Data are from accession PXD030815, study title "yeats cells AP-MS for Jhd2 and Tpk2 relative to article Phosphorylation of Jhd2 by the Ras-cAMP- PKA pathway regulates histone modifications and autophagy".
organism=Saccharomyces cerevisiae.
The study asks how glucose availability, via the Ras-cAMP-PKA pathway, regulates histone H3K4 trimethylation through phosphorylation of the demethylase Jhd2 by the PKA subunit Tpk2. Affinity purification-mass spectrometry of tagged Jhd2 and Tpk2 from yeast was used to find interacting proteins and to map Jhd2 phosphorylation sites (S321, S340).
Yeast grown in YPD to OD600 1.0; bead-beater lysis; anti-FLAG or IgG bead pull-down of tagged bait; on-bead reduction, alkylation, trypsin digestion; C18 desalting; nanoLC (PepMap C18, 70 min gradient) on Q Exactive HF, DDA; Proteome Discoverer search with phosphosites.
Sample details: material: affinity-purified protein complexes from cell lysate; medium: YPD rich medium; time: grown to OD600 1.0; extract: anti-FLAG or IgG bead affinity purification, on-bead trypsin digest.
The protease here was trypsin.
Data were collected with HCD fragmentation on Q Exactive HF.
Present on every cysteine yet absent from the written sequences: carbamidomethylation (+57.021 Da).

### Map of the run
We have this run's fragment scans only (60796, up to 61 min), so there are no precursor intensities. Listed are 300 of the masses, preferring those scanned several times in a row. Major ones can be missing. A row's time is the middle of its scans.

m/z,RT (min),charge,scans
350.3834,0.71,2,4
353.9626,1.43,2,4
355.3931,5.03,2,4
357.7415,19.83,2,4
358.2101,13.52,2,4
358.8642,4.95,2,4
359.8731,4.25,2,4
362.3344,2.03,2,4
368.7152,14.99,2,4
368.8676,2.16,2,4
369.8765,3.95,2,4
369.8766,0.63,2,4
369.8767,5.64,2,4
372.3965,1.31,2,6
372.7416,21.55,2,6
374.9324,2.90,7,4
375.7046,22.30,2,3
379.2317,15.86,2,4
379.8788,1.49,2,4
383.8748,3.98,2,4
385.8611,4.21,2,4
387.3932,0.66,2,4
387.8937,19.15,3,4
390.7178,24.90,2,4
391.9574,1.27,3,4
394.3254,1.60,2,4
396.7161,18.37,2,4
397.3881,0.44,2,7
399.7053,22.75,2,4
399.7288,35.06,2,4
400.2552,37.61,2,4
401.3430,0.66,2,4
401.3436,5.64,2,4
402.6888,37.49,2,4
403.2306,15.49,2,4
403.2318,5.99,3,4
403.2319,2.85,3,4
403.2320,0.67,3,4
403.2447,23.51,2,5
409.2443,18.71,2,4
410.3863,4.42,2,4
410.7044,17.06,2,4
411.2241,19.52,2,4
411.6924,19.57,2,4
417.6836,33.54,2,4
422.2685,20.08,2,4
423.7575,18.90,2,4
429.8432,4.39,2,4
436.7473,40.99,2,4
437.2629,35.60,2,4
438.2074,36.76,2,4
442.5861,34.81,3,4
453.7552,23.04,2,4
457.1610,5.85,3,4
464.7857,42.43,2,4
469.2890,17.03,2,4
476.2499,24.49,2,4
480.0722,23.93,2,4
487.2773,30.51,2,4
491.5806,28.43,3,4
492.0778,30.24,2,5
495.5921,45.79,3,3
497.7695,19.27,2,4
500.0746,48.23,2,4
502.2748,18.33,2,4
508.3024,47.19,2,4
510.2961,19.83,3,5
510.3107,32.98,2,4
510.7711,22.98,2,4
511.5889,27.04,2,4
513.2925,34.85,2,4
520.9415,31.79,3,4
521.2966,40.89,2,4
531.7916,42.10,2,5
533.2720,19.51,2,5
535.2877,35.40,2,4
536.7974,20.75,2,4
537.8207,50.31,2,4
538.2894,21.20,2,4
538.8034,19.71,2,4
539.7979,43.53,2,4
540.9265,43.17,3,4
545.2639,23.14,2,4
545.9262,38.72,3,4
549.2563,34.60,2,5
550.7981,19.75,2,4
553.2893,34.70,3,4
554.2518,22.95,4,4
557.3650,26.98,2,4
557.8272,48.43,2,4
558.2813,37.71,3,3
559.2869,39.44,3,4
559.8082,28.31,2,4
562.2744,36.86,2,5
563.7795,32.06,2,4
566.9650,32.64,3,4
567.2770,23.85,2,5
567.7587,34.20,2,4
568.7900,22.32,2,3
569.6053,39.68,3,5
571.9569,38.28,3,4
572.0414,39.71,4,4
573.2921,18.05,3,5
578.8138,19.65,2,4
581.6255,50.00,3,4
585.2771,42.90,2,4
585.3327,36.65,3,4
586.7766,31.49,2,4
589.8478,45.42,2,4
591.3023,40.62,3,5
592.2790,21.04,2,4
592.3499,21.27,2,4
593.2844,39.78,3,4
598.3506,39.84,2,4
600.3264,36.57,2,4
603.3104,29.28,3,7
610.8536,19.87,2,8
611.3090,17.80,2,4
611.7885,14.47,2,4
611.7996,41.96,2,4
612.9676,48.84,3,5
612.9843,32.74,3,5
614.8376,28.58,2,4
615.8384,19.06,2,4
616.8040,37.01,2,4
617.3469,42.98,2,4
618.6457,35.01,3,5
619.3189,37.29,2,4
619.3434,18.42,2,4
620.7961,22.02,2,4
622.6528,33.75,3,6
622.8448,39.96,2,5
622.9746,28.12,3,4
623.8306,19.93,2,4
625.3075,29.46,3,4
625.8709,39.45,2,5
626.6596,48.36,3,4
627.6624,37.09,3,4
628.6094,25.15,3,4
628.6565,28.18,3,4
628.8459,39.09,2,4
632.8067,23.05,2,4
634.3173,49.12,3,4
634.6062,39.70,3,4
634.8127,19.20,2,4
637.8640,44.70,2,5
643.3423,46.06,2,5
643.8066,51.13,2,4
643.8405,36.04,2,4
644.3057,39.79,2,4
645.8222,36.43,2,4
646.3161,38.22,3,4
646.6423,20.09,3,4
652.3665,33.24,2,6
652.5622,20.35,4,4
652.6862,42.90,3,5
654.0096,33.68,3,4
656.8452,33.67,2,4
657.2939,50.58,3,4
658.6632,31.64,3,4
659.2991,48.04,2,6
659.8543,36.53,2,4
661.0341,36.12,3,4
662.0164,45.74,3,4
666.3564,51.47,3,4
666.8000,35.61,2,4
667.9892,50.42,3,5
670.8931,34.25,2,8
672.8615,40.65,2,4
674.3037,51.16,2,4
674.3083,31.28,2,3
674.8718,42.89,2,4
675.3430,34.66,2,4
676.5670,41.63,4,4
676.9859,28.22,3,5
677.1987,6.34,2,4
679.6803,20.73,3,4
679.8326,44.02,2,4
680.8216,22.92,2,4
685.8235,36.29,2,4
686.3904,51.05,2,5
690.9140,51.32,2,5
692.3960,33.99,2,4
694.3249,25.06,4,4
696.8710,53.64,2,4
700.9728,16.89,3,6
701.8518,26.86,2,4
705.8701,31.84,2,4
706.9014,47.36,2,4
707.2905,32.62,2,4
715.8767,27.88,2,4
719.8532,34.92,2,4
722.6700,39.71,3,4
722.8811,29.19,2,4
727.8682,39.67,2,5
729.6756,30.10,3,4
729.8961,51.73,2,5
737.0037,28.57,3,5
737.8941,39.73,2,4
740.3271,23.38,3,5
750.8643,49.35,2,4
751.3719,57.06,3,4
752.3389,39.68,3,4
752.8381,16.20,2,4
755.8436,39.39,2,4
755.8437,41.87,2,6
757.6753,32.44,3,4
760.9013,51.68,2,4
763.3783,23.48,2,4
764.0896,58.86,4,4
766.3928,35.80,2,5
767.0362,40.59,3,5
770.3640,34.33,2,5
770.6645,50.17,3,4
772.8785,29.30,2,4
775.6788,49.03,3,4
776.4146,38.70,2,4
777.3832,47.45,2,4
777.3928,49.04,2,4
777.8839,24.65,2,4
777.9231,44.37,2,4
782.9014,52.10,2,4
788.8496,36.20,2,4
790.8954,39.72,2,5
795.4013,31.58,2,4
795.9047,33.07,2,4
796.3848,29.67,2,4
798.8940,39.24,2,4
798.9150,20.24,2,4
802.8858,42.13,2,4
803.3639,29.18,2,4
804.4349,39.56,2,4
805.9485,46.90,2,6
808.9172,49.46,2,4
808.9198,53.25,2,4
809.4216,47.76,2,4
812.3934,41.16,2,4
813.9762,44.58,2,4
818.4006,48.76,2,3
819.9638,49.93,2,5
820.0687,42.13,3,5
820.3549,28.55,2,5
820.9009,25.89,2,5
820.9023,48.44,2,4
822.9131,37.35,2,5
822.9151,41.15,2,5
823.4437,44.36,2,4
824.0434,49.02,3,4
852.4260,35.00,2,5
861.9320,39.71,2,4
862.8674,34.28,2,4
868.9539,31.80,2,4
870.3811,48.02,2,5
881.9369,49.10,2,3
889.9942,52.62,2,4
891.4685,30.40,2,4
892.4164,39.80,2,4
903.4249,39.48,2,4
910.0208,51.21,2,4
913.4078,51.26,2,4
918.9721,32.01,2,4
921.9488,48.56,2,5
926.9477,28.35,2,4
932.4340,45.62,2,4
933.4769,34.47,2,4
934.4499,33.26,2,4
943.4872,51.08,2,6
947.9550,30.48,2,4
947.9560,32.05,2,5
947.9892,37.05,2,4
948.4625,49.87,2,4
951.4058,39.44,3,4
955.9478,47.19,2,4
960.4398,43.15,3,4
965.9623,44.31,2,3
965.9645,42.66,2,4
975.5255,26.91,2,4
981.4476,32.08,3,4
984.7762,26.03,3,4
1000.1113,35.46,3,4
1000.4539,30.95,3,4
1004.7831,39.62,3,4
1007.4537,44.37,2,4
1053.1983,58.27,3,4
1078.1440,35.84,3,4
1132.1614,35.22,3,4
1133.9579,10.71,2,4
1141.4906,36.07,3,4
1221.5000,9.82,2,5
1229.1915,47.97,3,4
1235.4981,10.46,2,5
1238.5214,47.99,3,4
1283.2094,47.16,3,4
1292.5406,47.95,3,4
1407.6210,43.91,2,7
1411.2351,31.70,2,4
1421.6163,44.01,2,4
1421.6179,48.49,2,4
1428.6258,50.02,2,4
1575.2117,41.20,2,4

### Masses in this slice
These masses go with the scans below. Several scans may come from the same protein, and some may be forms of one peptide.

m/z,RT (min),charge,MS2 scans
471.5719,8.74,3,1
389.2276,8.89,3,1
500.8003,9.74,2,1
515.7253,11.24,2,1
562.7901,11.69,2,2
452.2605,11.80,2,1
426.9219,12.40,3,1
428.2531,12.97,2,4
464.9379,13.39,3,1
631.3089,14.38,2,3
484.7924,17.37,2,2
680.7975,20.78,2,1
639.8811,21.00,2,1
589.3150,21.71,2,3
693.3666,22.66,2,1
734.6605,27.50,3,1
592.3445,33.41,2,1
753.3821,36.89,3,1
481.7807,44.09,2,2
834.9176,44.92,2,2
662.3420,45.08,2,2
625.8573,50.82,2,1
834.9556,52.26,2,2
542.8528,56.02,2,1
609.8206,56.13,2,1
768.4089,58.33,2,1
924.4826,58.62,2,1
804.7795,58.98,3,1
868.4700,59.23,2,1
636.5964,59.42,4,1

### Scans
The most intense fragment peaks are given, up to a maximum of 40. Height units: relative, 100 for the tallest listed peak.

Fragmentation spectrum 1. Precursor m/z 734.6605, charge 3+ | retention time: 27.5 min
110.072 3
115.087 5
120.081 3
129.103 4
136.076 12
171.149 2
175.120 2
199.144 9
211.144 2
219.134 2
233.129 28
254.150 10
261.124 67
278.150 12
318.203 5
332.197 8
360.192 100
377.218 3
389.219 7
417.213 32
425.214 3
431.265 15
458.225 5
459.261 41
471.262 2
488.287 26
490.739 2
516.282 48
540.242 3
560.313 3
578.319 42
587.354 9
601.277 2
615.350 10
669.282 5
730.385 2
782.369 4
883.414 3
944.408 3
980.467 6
Assignments:
  136.076 imm(Y)
  980.467 y8
  669.282 y5
  782.369 y6
  944.408 b8
  110.072 imm(H)
  883.414 y7
  120.081 imm(F)
  425.214 y3
  540.242 y4
  490.739 y8++
  175.120 y1
  601.277 b5
Top candidate: TQSHFVDEYDPTIEDSYR
Match confidence: probable, 90%
Alternative assignments: none found

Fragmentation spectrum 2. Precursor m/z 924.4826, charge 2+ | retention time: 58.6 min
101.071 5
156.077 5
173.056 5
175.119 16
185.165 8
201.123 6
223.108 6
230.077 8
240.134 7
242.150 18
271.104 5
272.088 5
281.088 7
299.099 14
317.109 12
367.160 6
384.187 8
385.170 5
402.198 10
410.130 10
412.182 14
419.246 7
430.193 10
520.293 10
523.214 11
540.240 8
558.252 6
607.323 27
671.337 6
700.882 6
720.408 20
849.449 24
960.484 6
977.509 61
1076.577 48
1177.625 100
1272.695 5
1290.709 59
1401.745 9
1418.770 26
Assignments:
  1177.625 y10
  977.509 y8
  1290.709 y11
  1076.577 y9
  607.323 y5
  1418.770 y12
  849.449 y7
  720.408 y6
  242.150 int LQ
  175.119 y1
  412.182 b5-H2O
  299.099 b4-H2O
  317.109 b4
  402.198 a5
  520.293 y4
  430.193 b5
  1401.745 y12-NH3
  230.077 b3
  540.240 b6-H2O
  419.246 y3
  558.252 b6
  960.484 y8-NH3
  700.882 y12-H2O++
  671.337 b7
  201.123 int SL
  101.071 imm(Q)
  173.056 b2
  1272.695 y11-H2O
Top candidate: GDGSLQLTVQEISTMIR
Match confidence: confident, 99%
Alternative assignments: none found

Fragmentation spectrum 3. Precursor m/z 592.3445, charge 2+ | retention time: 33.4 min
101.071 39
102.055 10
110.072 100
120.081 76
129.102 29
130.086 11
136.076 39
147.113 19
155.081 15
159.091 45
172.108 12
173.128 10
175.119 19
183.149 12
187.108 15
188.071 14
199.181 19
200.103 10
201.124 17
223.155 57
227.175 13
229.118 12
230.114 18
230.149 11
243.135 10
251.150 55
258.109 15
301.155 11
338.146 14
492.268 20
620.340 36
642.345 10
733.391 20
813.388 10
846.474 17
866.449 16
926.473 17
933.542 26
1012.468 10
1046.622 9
Assignments:
  110.072 imm(H)
  120.081 imm(F)
  223.155 a2
  251.150 b2
  620.340 y6
  129.102 y1-H2O
  933.542 y9
  147.113 y1
  199.181 int LL-CO
  201.124 y2-NH3
  227.175 int LL
  130.086 y1-NH3
  1046.622 y10
Top candidate: HLSLLPTFGAK
Match confidence: likely, 75%
Alternative assignments: none found

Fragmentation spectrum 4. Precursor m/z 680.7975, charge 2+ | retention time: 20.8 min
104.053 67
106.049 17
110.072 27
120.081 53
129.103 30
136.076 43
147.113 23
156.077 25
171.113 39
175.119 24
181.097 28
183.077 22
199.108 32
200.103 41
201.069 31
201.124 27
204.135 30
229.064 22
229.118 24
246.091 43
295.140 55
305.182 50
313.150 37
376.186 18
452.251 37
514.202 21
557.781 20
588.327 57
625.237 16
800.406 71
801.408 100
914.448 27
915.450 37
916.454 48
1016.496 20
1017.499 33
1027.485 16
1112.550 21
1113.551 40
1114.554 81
Assignments:
  136.076 imm(Y)
  200.103 b2
  110.072 imm(H)
  156.077 y1
  183.077 b2-NH3
  514.202 y4
  625.237 y5-NH3
Top candidate: AQYNEIQGWDH
Match confidence: likely, 65%
Alternative assignments: none found

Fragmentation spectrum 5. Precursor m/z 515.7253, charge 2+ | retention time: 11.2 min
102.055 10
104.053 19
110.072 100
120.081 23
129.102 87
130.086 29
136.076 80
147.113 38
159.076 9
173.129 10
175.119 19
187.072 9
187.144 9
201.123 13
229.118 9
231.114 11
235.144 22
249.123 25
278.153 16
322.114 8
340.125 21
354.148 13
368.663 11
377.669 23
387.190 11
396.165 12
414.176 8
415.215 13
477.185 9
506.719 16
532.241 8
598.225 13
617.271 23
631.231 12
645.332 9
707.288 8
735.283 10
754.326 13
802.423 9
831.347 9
Assignments:
  110.072 imm(H)
  129.102 y1-H2O
  147.113 y1
  130.086 y1-NH3
  249.123 a2
  120.081 imm(F)
  617.271 y5
  377.669 y6++
  340.125 int HSD
  104.053 imm(M)
  278.153 y2
  506.719 precursor-H2O++
  415.215 y3
  754.326 y6
  598.225 b5-H2O
  396.165 b3-H2O
  368.663 y6-H2O++
  102.055 a1
  735.283 b6-H2O
  477.185 int HSDH
  414.176 b3
  322.114 int HSD-H2O
Top candidate: EFHSDHMK
Match confidence: confident, 99%
Alternative assignments: none found

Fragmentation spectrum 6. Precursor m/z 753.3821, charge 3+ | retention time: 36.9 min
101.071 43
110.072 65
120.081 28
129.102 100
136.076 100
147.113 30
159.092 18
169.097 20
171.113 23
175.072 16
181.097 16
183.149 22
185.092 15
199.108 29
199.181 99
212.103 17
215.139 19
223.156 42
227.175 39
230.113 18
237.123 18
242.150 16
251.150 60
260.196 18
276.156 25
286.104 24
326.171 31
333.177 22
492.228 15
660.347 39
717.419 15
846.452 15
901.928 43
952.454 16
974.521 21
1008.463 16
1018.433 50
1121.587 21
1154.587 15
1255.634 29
Assignments:
  199.181 a2
  1018.433 y9
  901.928 y16++
  101.071 imm(Q)
  227.175 b2
  326.171 int PID
  276.156 y2
  952.454 y17++
  492.228 y4
Top candidate: LLQTPIDMSLKPNDAESEKE
Match confidence: probable, 90%
Alternative assignments: none found

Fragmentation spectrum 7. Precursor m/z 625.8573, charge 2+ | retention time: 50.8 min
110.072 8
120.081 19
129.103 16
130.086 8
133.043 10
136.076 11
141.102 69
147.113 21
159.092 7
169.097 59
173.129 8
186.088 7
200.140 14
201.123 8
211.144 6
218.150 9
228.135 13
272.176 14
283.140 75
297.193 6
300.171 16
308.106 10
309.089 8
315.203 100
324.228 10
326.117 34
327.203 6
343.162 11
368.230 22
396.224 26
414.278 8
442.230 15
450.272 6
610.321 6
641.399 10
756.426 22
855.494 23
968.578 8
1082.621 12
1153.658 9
Assignments:
  315.203 y3
  283.140 b3
  141.102 a2
  169.097 b2
  396.224 b4
  855.494 y8
  756.426 y7
  368.230 a4
  147.113 y1
  129.103 y1-H2O
  442.230 int NLVD
  200.140 y2-H2O
  228.135 int NL
  1082.621 y10
  343.162 int DLN
  641.399 y6
  1153.658 y11
  218.150 y2
  130.086 y1-NH3
  968.578 y9
  201.123 y2-NH3
  186.088 int AN
  610.321 b6
  297.193 y3-H2O
  327.203 int NLV
Top candidate: PANLVDLNVPAK
Match confidence: confident, 99%
Alternative assignments: none found

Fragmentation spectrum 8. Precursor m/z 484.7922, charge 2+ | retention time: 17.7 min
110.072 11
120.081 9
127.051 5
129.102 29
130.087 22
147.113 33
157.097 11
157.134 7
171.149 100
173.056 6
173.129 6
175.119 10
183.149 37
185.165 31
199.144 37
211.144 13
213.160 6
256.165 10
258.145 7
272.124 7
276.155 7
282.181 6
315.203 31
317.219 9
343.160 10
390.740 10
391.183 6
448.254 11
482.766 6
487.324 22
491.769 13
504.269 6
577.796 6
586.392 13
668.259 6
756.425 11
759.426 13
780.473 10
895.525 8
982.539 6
Assignments:
  147.113 y1
  315.203 y3
  185.165 a2
  129.102 y1-H2O
  130.087 y1-NH3
  756.425 y7
  343.160 int DLN
  213.160 b2
Top candidate: LVDLNVPAK
Match confidence: unlikely, 35%
Alternative assignments: none found

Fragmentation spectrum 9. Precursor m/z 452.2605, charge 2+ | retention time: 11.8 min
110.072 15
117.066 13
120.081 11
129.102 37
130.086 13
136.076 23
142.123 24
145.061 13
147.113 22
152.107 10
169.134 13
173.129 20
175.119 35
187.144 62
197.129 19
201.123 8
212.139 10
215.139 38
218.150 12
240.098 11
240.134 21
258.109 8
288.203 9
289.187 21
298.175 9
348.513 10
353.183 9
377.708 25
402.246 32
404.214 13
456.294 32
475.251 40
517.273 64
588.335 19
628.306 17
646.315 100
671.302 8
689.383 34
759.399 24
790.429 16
Assignments:
  187.144 a2
  475.251 y5
  215.139 b2
  129.102 y1-H2O
  689.383 y7
  147.113 y1
  289.187 y3
  588.335 y6
  197.129 b2-H2O
  790.429 y8
  404.214 y4
  130.086 y1-NH3
  218.150 y2
  298.175 b3-H2O
  201.123 y2-NH3
  258.109 int ADA
Top candidate: LTTIADAAK
Match confidence: confident, 99%
Alternative assignments: none found

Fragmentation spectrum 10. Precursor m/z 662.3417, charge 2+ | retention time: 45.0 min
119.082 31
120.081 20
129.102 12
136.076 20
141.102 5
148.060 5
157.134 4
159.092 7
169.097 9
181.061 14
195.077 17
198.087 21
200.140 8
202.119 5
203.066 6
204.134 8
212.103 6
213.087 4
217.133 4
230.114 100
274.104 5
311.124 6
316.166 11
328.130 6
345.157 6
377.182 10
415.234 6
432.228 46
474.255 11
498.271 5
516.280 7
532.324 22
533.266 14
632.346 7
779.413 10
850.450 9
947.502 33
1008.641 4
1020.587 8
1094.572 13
Assignments:
  230.114 b2
  432.228 y4
  947.502 y9
  120.081 imm(F)
  1094.572 y10
  129.102 y1-H2O
  474.255 y9++
  316.166 int FPA
  377.182 b3
  779.413 y7
  169.097 int PA
  850.450 y8
  204.134 y2
  632.346 y6
  516.280 int PAFVT
  212.103 b2-H2O
  415.234 int PAFV
  202.119 a2
  141.102 int PA-CO
  213.087 b2-NH3
Top candidate: TQFPAFVTPMGK
Match confidence: confident, 99%
Alternative assignments: none found

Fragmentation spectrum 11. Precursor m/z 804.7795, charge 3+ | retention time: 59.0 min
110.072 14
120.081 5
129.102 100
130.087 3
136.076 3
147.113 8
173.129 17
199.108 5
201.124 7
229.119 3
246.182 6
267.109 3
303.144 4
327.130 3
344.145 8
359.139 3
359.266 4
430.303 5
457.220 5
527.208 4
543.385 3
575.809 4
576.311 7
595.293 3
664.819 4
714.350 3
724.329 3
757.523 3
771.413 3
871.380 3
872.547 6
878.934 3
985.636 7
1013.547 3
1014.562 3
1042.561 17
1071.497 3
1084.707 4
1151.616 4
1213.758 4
Assignments:
  129.102 y1-H2O
  173.129 a2
  1042.561 y19++
  147.113 y1
  985.636 y9
  201.124 b2
  246.182 y2
  872.547 y8
  430.303 y4
  664.819 b12++
  359.266 y3
  1084.707 y10
  527.208 int PNDAE
  543.385 y5
  757.523 y7
  327.130 int PND
  130.087 y1-NH3
  714.350 b13++
  878.934 b16++
  1071.497 b10
Top candidate: SLKPNDAESEKEVIDTILALVK
Match confidence: confident, 99%
Alternative assignments: none found

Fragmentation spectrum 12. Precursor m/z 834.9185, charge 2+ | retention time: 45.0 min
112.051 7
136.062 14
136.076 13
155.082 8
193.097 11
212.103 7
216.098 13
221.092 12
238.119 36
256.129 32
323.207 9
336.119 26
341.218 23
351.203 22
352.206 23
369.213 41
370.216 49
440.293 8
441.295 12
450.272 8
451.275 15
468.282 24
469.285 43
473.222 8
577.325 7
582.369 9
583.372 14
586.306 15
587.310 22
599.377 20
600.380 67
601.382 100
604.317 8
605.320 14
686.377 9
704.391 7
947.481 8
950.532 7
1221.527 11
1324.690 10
Assignments:
  605.320 y10-H2O++
  216.098 b2
  136.076 imm(Y)
  1324.690 y11
  950.532 y8
Top candidate: SQEPNYAYLETVVR
Match confidence: possible, 60%
Alternative assignments: none found

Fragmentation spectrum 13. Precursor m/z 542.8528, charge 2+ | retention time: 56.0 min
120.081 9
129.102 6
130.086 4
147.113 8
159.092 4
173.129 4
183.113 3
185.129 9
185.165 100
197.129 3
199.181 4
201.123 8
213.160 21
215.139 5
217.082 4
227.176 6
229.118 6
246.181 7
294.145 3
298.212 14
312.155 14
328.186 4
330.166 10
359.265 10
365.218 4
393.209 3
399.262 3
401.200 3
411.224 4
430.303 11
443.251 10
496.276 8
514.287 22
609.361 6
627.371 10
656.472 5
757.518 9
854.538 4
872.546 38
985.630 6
Compared with scan 11, the neutral mass is about 1327.63 Da lighter. Recurring here: scan 11's y1, y2, y3, y4, y7, y8 and y9.
Assignments:
  185.165 a2
  872.546 y8
  213.160 b2
  312.155 int IDT-H2O
  298.212 int ILA
  430.303 y4
  330.166 int IDT
  443.251 int IDTI
  359.265 y3
  757.518 y7
  185.129 int LA
  147.113 y1
  201.123 int ID-CO
  246.181 y2
  129.102 y1-H2O
  229.118 int ID
  985.630 y9
  227.176 int IL
  215.139 int TI
  656.472 y6
  217.082 int DT
  328.186 b3
  199.181 int IL-CO
  854.538 y8-H2O
  130.086 y1-NH3
  411.224 b4-H2O
  399.262 int TILA
  197.129 int TI-H2O
Top candidate: VIDTILALVK
Match confidence: confident, 99%
Alternative assignments: none found

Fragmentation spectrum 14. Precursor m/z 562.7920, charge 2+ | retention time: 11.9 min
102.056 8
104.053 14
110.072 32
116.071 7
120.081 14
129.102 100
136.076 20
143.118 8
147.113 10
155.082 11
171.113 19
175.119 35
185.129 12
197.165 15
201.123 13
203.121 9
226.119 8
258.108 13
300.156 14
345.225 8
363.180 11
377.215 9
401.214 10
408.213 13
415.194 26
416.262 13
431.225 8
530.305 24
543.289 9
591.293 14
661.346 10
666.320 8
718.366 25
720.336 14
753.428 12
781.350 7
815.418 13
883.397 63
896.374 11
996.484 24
Assignments:
  883.397 y7
  175.119 y1
  996.484 y8
  136.076 imm(Y)
  104.053 imm(M)
  720.336 y6
  591.293 y5
  363.180 y3
  401.214 b7-H2O++
  102.056 imm(E)
Top candidate: KIYEVEGMR
Match confidence: confident, 99%
Alternative assignments: none found

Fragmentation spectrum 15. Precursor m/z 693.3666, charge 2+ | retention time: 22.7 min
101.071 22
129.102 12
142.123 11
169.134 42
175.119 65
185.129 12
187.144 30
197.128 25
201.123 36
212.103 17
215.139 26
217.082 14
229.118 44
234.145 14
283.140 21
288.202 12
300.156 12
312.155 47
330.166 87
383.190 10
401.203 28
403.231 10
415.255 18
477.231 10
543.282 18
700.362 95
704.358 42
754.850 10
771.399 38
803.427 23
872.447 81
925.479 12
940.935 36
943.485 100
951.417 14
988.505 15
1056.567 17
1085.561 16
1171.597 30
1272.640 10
Assignments:
  943.485 y9
  700.362 y6
  330.166 b3
  872.447 y8
  175.119 y1
  312.155 b3-H2O
  229.118 int DI
  771.399 y7
  201.123 int DI-CO
  187.144 a2
  1171.597 y11
  401.203 int TDIA
  215.139 b2
  197.128 b2-H2O
  1056.567 y10
  217.082 int TD
  185.129 int IA
  300.156 int DIA
  925.479 y9-H2O
  403.231 y3
  1272.640 y12
Top candidate: ITDIATAPAEIDR
Match confidence: confident, 99%
Alternative assignments: none found

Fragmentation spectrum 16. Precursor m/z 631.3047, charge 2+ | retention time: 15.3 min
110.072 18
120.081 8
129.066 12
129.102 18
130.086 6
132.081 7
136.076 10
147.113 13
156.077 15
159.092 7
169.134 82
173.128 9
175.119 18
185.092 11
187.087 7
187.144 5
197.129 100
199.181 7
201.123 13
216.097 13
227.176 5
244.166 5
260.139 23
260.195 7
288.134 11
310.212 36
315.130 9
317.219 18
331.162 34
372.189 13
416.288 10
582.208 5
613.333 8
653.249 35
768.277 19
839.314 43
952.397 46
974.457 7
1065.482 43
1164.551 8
Assignments:
  197.129 b2
  169.134 a2
  952.397 y8
  839.314 y7
  1065.482 y9
  310.212 b3
  653.249 y5
  768.277 y6
  175.119 y1
  1164.551 y10
  199.181 int IL-CO
  227.176 int IL
  582.208 y4
Top candidate: PVILADACCSR
Match confidence: confident, 99%
Alternative assignments: none found

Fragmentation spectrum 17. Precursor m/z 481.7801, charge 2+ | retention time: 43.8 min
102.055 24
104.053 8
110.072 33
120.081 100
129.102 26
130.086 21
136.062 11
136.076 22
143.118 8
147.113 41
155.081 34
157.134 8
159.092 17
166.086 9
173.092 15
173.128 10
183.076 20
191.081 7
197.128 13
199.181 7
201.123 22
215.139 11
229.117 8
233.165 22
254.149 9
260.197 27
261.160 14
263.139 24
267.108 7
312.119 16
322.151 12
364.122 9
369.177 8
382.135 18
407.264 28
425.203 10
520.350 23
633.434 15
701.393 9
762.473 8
Assignments:
  120.081 imm(F)
  147.113 y1
  407.264 y3
  260.197 y2
  129.102 y1-H2O
  102.055 a1
  520.350 y4
  233.165 int LF-CO
  130.086 y1-NH3
  183.076 b2-H2O
  312.119 b3-H2O
  173.092 a2
  633.434 y5
  261.160 int LF
  425.203 b4-H2O
  762.473 y6
Top candidate: EAELLFLK
Match confidence: confident, 99%
Alternative assignments: none found

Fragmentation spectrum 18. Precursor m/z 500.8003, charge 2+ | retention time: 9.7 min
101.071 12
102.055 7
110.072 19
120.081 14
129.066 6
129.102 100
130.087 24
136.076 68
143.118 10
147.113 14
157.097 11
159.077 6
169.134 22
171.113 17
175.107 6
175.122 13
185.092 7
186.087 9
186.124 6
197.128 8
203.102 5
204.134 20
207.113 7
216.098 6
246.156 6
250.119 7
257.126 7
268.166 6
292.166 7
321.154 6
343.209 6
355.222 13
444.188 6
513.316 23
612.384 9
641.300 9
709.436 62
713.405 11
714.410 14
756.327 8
Assignments:
  136.076 imm(Y)
  709.436 y7
  513.316 y5
  175.122 y1
  355.222 y7++
  612.384 y6
  292.166 b2
  246.156 y2
  343.209 y3
  268.166 int PVA
Top candidate: YKPVAVPAR
Match confidence: confident, 99%
Alternative assignments: none found

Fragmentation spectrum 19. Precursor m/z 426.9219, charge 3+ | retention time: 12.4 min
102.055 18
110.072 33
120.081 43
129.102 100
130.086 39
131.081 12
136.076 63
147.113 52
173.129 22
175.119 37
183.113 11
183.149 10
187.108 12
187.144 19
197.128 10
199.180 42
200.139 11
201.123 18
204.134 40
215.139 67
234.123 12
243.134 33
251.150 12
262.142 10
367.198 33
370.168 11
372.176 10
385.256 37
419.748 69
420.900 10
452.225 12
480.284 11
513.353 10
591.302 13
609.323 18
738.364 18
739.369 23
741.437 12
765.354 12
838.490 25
Assignments:
  129.102 y1-H2O
  419.748 y7++
  147.113 y1
  199.180 a2
  130.086 y1-NH3
  838.490 y7
  741.437 y6
Top candidate: LIVDPNQRPVK
Match confidence: likely, 80%
Alternative assignments: none found

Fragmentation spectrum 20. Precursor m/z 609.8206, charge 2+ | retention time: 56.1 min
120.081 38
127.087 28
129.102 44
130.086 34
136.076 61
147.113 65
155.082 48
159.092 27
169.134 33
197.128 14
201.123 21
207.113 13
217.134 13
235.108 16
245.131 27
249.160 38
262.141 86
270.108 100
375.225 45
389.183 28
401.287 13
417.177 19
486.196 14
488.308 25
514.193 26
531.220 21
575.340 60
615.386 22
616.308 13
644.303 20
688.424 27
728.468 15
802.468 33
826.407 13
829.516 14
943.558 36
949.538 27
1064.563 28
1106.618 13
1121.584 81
Assignments:
  270.108 b3
  262.141 y2
  1121.584 y10
  147.113 y1
  575.340 y5
  155.082 b2
  375.225 y3
  129.102 y1-H2O
  120.081 imm(F)
  130.086 y1-NH3
  802.468 y7
  127.087 a2
  389.183 a4
  1064.563 y9
  688.424 y6
  949.538 y8
  514.193 b5-NH3
  488.308 y4
  531.220 b5
  201.123 int LS
  644.303 b6
  417.177 b4
  616.308 a6
  826.407 b8-H2O
Top candidate: PGDFNLSLLDK
Match confidence: confident, 99%
Alternative assignments: none found

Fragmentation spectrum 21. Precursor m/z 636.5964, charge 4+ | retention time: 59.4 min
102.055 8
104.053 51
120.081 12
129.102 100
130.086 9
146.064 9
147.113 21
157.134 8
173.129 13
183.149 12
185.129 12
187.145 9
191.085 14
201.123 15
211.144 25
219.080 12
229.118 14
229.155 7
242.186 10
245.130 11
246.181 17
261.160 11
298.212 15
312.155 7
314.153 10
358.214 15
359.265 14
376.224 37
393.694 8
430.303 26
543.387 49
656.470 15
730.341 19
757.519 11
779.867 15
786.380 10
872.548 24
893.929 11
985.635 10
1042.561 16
Relative to scan 11, the neutral mass is about 131.04 Da heavier. Shared peaks include scan 11's y2, y3, y4, y5, y7, y8, y9 and y19++. Moved by the same mass, divided by the ion's charge: scan 11's b12++ to 730.341 (b13++ here).
Assignments:
  129.102 y1-H2O
  104.053 imm(M)
  543.387 y5
  430.303 y4
  872.548 y8
  147.113 y1
  730.341 b13++
  246.181 y2
  1042.561 y19++
  201.123 int SL
  656.470 y6
  298.212 int ILA
  229.118 int EV
  191.085 a2
  359.265 y3
  173.129 int SL-CO
  219.080 b2
  185.129 int LA
  757.519 y7
  893.929 b16++
  242.186 int LK
  985.635 y9
  786.380 b7
  314.153 b3-H2O
  130.086 y1-NH3
  102.055 imm(E)
  393.694 b7++
  157.134 int LA-CO
  229.155 y2-NH3
Top candidate: MSLKPNDAESEKEVIDTILALVK
Match confidence: confident, 99%
Alternative assignments: none found

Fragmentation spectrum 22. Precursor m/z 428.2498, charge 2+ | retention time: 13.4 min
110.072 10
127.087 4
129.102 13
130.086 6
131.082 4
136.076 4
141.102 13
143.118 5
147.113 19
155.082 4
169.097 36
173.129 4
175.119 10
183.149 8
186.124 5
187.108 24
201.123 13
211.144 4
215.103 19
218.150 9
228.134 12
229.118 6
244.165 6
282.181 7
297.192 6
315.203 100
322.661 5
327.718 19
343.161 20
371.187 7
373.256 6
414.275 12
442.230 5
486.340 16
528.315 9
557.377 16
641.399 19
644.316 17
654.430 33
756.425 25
Compared with scan 7, this peptide measures about 395.22 Da lighter. Shared peaks include scan 7's y1, y2, y3, y6 and y7. Shifted by that mass: scan 7's b6 to 215.103 (b2 here).
Assignments:
  315.203 y3
  169.097 int PA
  756.425 y7
  187.108 a2
  343.161 int DLN
  641.399 y6
  215.103 b2
  147.113 y1
  201.123 y2-NH3
  141.102 int PA-CO
  129.102 y1-H2O
  228.134 int LN
  414.275 y4
  528.315 y5
  218.150 y2
  130.086 y1-NH3
  229.118 int DL
  297.192 y3-H2O
  442.230 b4
Top candidate: VDLNVPAK
Match confidence: confident, 99%
Alternative assignments: none found

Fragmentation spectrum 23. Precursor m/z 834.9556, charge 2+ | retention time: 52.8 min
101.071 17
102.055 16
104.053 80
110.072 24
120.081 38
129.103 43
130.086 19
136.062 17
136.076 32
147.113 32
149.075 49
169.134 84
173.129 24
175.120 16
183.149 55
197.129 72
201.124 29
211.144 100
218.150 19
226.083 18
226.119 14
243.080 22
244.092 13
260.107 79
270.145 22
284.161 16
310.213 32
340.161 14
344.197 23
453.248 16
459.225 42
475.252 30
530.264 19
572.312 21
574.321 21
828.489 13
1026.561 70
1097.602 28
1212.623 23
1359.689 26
Assignments:
  211.144 b2
  169.134 int PV-CO
  197.129 int PV
  1026.561 y9
  183.149 a2
  129.103 y1-H2O
  459.225 int PVFD
  120.081 imm(F)
  147.113 y1
  310.213 b3
  475.252 y4
  201.124 y2-NH3
  1097.602 y10
  1359.689 y12
  344.197 int PVF
  1212.623 y11
  574.321 y5
  572.312 b5
  530.264 int PVFDA
  218.150 y2
  130.086 y1-NH3
  101.071 imm(Q)
  102.055 imm(E)
  453.248 int PQNL
  340.161 int PQN
  226.119 int PQ
Top candidate: LPVFDAPQNLVEQAK
Match confidence: probable, 90%
Alternative assignments: none found

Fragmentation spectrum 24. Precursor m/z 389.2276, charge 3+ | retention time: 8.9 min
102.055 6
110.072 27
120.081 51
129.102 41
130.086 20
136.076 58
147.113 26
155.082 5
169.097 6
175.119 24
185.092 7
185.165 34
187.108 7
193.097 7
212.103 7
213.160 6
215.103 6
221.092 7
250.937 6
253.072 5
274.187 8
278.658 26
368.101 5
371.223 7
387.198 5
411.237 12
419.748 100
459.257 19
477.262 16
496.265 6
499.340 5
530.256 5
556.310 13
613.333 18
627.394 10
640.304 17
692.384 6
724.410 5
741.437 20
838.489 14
Assignments:
  419.748 y7++
  129.102 y1-H2O
  185.165 a2
  147.113 y1
  130.086 y1-NH3
  741.437 y6
  477.262 y8++
  838.489 y7
  411.237 y7-NH3++
  627.394 y5
  187.108 int VD-CO
  212.103 int PN
  371.223 y6++
  496.265 int PNQR
  213.160 b2
  215.103 int VD
  692.384 int PNQRPV
  724.410 y6-NH3
  499.340 y4
Top candidate: IVDPNQRPVK
Match confidence: confident, 99%
Alternative assignments: none found

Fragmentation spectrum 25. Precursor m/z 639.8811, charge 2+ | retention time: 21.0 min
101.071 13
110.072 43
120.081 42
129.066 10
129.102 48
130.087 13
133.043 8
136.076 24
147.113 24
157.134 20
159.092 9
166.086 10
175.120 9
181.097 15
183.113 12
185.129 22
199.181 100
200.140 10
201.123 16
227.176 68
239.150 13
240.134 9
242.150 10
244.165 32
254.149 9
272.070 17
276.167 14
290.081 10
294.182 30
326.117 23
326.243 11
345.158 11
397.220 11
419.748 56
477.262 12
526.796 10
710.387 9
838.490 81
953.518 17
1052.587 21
Compared with scan 24, this peptide measures about 113.09 Da heavier. The peaks in common include that scan's y1, y7, y7++ and y8++. Moved by the same mass: scan 24's b2 to 326.243 (b3 here).
Assignments:
  199.181 a2
  838.490 y7
  227.176 b2
  419.748 y7++
  129.102 y1-H2O
  147.113 y1
  1052.587 y9
  953.518 y8
  101.071 imm(Q)
  130.087 y1-NH3
  477.262 y8++
  326.243 b3
  526.796 y9++
Top candidate: LIVDPNQRPVK
Match confidence: likely, 80%
Alternative assignments: none found

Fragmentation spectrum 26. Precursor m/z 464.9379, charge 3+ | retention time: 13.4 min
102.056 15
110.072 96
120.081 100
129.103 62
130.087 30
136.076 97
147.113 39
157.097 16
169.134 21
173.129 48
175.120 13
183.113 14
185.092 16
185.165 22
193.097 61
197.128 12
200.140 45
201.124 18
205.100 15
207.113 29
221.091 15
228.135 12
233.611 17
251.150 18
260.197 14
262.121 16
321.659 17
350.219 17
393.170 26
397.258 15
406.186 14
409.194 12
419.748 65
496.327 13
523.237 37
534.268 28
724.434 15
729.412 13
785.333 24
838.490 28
Against scan 24, this peptide measures about 227.13 Da heavier. Shared peaks include that scan's y1, y7 and y7++.
Assignments:
  419.748 y7++
  129.103 y1-H2O
  200.140 a2
  147.113 y1
  130.087 y1-NH3
  838.490 y7
  228.135 b2
Top candidate: NLIVDPNQRPVK
Match confidence: likely, 65%
Alternative assignments: none found

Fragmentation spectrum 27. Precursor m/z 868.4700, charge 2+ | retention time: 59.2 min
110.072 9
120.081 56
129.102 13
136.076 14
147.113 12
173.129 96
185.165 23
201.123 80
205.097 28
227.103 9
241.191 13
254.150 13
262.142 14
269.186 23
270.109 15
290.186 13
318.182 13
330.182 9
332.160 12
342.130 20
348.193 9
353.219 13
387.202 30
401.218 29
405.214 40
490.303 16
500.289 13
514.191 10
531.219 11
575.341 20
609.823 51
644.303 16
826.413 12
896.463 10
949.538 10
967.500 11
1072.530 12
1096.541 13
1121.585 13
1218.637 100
Compared with scan 20, the neutral mass is about 517.30 Da heavier. The peaks in common include scan 20's y1, y2, y5, y8 and y10.
Assignments:
  1218.637 y11
  173.129 a2
  201.123 b2
  120.081 imm(F)
  609.823 y11++
  405.214 b4
  387.202 b4-H2O
  205.097 int FG
  575.341 y5
  644.303 int PGDFNL
  270.109 int PGD
  262.142 y2
  318.182 int FGL
  129.102 y1-H2O
  500.289 b5-H2O
  1121.585 y10
  147.113 y1
  531.219 int PGDFN
  949.538 y8
  348.193 b3
  330.182 b3-H2O
Top candidate: TVFGLPGDFNLSLLDK
Match confidence: confident, 99%
Alternative assignments: none found

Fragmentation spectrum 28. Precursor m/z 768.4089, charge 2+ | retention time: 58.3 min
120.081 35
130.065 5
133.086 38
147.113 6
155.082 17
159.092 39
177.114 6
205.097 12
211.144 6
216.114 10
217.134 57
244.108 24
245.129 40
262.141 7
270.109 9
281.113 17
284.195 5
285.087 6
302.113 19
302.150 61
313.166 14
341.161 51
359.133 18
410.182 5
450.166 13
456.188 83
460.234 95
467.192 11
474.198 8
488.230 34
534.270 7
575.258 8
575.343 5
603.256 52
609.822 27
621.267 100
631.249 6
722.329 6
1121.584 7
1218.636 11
Relative to scan 27, this peptide measures about 200.12 Da lighter. Shared peaks include that scan's y1, y2, y5, y10, y11 and y11++. Moved by the same mass: that scan's b4 to 205.097 (b2 here).
Assignments:
  120.081 imm(F)
  609.822 y11++
  205.097 b2
  1218.636 y11
  1121.584 y10
  262.141 y2
  147.113 y1
  575.343 y5
Top candidate: FGLPGDFNLSLLDK
Match confidence: probable, 85%
Alternative assignments: none found

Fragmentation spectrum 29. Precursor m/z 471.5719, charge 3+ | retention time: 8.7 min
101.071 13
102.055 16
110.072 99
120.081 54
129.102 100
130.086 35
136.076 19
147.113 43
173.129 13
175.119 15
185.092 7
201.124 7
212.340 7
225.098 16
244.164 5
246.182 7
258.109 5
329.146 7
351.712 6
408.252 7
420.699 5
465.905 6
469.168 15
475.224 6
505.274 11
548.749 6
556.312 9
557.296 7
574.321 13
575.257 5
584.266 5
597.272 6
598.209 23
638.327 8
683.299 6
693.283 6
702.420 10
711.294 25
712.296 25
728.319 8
Assignments:
  129.102 y1-H2O
  110.072 imm(H)
  147.113 y1
  130.086 y1-NH3
  711.294 b6
  598.209 b5
  225.098 b2
  102.055 imm(E)
  469.168 b4
  101.071 imm(Q)
  574.321 y5
  702.420 y6
  556.312 y5-H2O
  638.327 y11++
  557.296 y5-NH3
  329.146 int QEA
  408.252 y7++
  246.182 y2
  475.224 b8-H2O++
  351.712 y6++
  693.283 b6-H2O
  548.749 b9++
  683.299 a6
  575.257 b10-H2O++
  584.266 b10++
  258.109 int QE
Top candidate: HSEDELKQEAVK
Match confidence: confident, 99%
Alternative assignments: none found

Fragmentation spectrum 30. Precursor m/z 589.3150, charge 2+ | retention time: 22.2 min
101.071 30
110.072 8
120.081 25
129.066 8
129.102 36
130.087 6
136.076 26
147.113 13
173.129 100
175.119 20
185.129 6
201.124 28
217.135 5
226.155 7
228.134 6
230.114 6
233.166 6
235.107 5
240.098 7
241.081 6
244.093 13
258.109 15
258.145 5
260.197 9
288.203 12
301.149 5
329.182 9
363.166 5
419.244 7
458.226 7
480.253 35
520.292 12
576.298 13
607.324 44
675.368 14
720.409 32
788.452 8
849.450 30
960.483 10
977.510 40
Compared with scan 2, the neutral mass is about 670.34 Da lighter. Shared peaks include that scan's y1, y3, y4, y5, y6, y7 and y8.
Assignments:
  173.129 a2
  607.324 y5
  977.510 y8
  480.253 y8-H2O++
  720.409 y6
  849.450 y7
  101.071 imm(Q)
  201.124 b2
  175.119 y1
  258.109 int QE
  288.203 y2
  520.292 y4
  960.483 y8-NH3
  329.182 b3
  458.226 b4
  419.244 y3
  240.098 int QE-H2O
  228.134 int VQ
  230.114 int QE-CO
Top candidate: TVQEISTMIR
Match confidence: confident, 99%
Alternative assignments: none found

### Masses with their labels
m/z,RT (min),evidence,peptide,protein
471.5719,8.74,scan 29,HSEDELKQEAVK,SAD1
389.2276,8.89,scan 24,IVDPNQRPVK,YRA1
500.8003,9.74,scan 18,YKPVAVPAR,PDC1 (or a close relative)
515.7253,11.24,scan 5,EFHSDHMK,PDC1
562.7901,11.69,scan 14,KIYEVEGMR,PDC1
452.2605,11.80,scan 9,LTTIADAAK,PDC1
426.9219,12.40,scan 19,LIVDPNQRPVK (uncertain),"YRA1, if the peptide is right"
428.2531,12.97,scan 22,VDLNVPAK,PDC1 (or a close relative)
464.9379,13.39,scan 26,NLIVDPNQRPVK (uncertain),"YRA1, if the peptide is right"
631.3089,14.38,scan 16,PVILADACCSR,PDC1
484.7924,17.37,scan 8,LVDLNVPAK (only a guess),"PDC1 (or a close relative), if the peptide is right"
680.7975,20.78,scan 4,AQYNEIQGWDH (uncertain),"PDC1, if the peptide is right"
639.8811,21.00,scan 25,LIVDPNQRPVK (uncertain),"YRA1, if the peptide is right"
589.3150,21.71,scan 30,TVQEISTMIR,PDC1 (or a close relative)
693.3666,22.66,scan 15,ITDIATAPAEIDR,PDC1
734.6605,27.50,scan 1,TQSHFVDEYDPTIEDSYR,RAS2
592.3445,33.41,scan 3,HLSLLPTFGAK (uncertain),"PDC1, if the peptide is right"
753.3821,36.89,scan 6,LLQTPIDMSLKPNDAESEKE,PDC1
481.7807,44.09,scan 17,EAELLFLK,SAD1
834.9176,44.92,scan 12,SQEPNYAYLETVVR (uncertain),"SAD1, if the peptide is right"
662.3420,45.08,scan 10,TQFPAFVTPMGK,PDC1
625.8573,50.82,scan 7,PANLVDLNVPAK,PDC1 (or a close relative)
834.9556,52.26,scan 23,LPVFDAPQNLVEQAK,PDC1
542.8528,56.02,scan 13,VIDTILALVK,PDC1
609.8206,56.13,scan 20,PGDFNLSLLDK,PDC1 (or a close relative)
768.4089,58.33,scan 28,FGLPGDFNLSLLDK,PDC1 (or a close relative)
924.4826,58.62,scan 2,GDGSLQLTVQEISTMIR,PDC1 (or a close relative)
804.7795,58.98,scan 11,SLKPNDAESEKEVIDTILALVK,PDC1
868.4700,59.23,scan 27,TVFGLPGDFNLSLLDK,PDC1 (or a close relative)
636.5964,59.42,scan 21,MSLKPNDAESEKEVIDTILALVK,PDC1

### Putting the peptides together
- Scans 2, 5, 6, 7, 9, 10, 11, 13, 14, 15, 16, 18, 20, 21, 22, 23, 27, 28 and 30: 19 peptides of Pyruvate decarboxylase isozyme 1 (PDC1, P06169). These scans cover residues 21-44, 139-151, 168-209, 214-224, 238-249, 308-315, 334-342, 344-352, 443-459 and 540-554 of its 563 residues. 8 of the peptides could also come from a close relative. Scans 3, 4 and 8 may belong here too.
- Scans 17 and 29: 2 peptides of Pre-mRNA-splicing factor SAD1 (SAD1, P43589). These scans cover residues 9-20 and 430-437 of its 448 residues. Scan 12 may belong here too.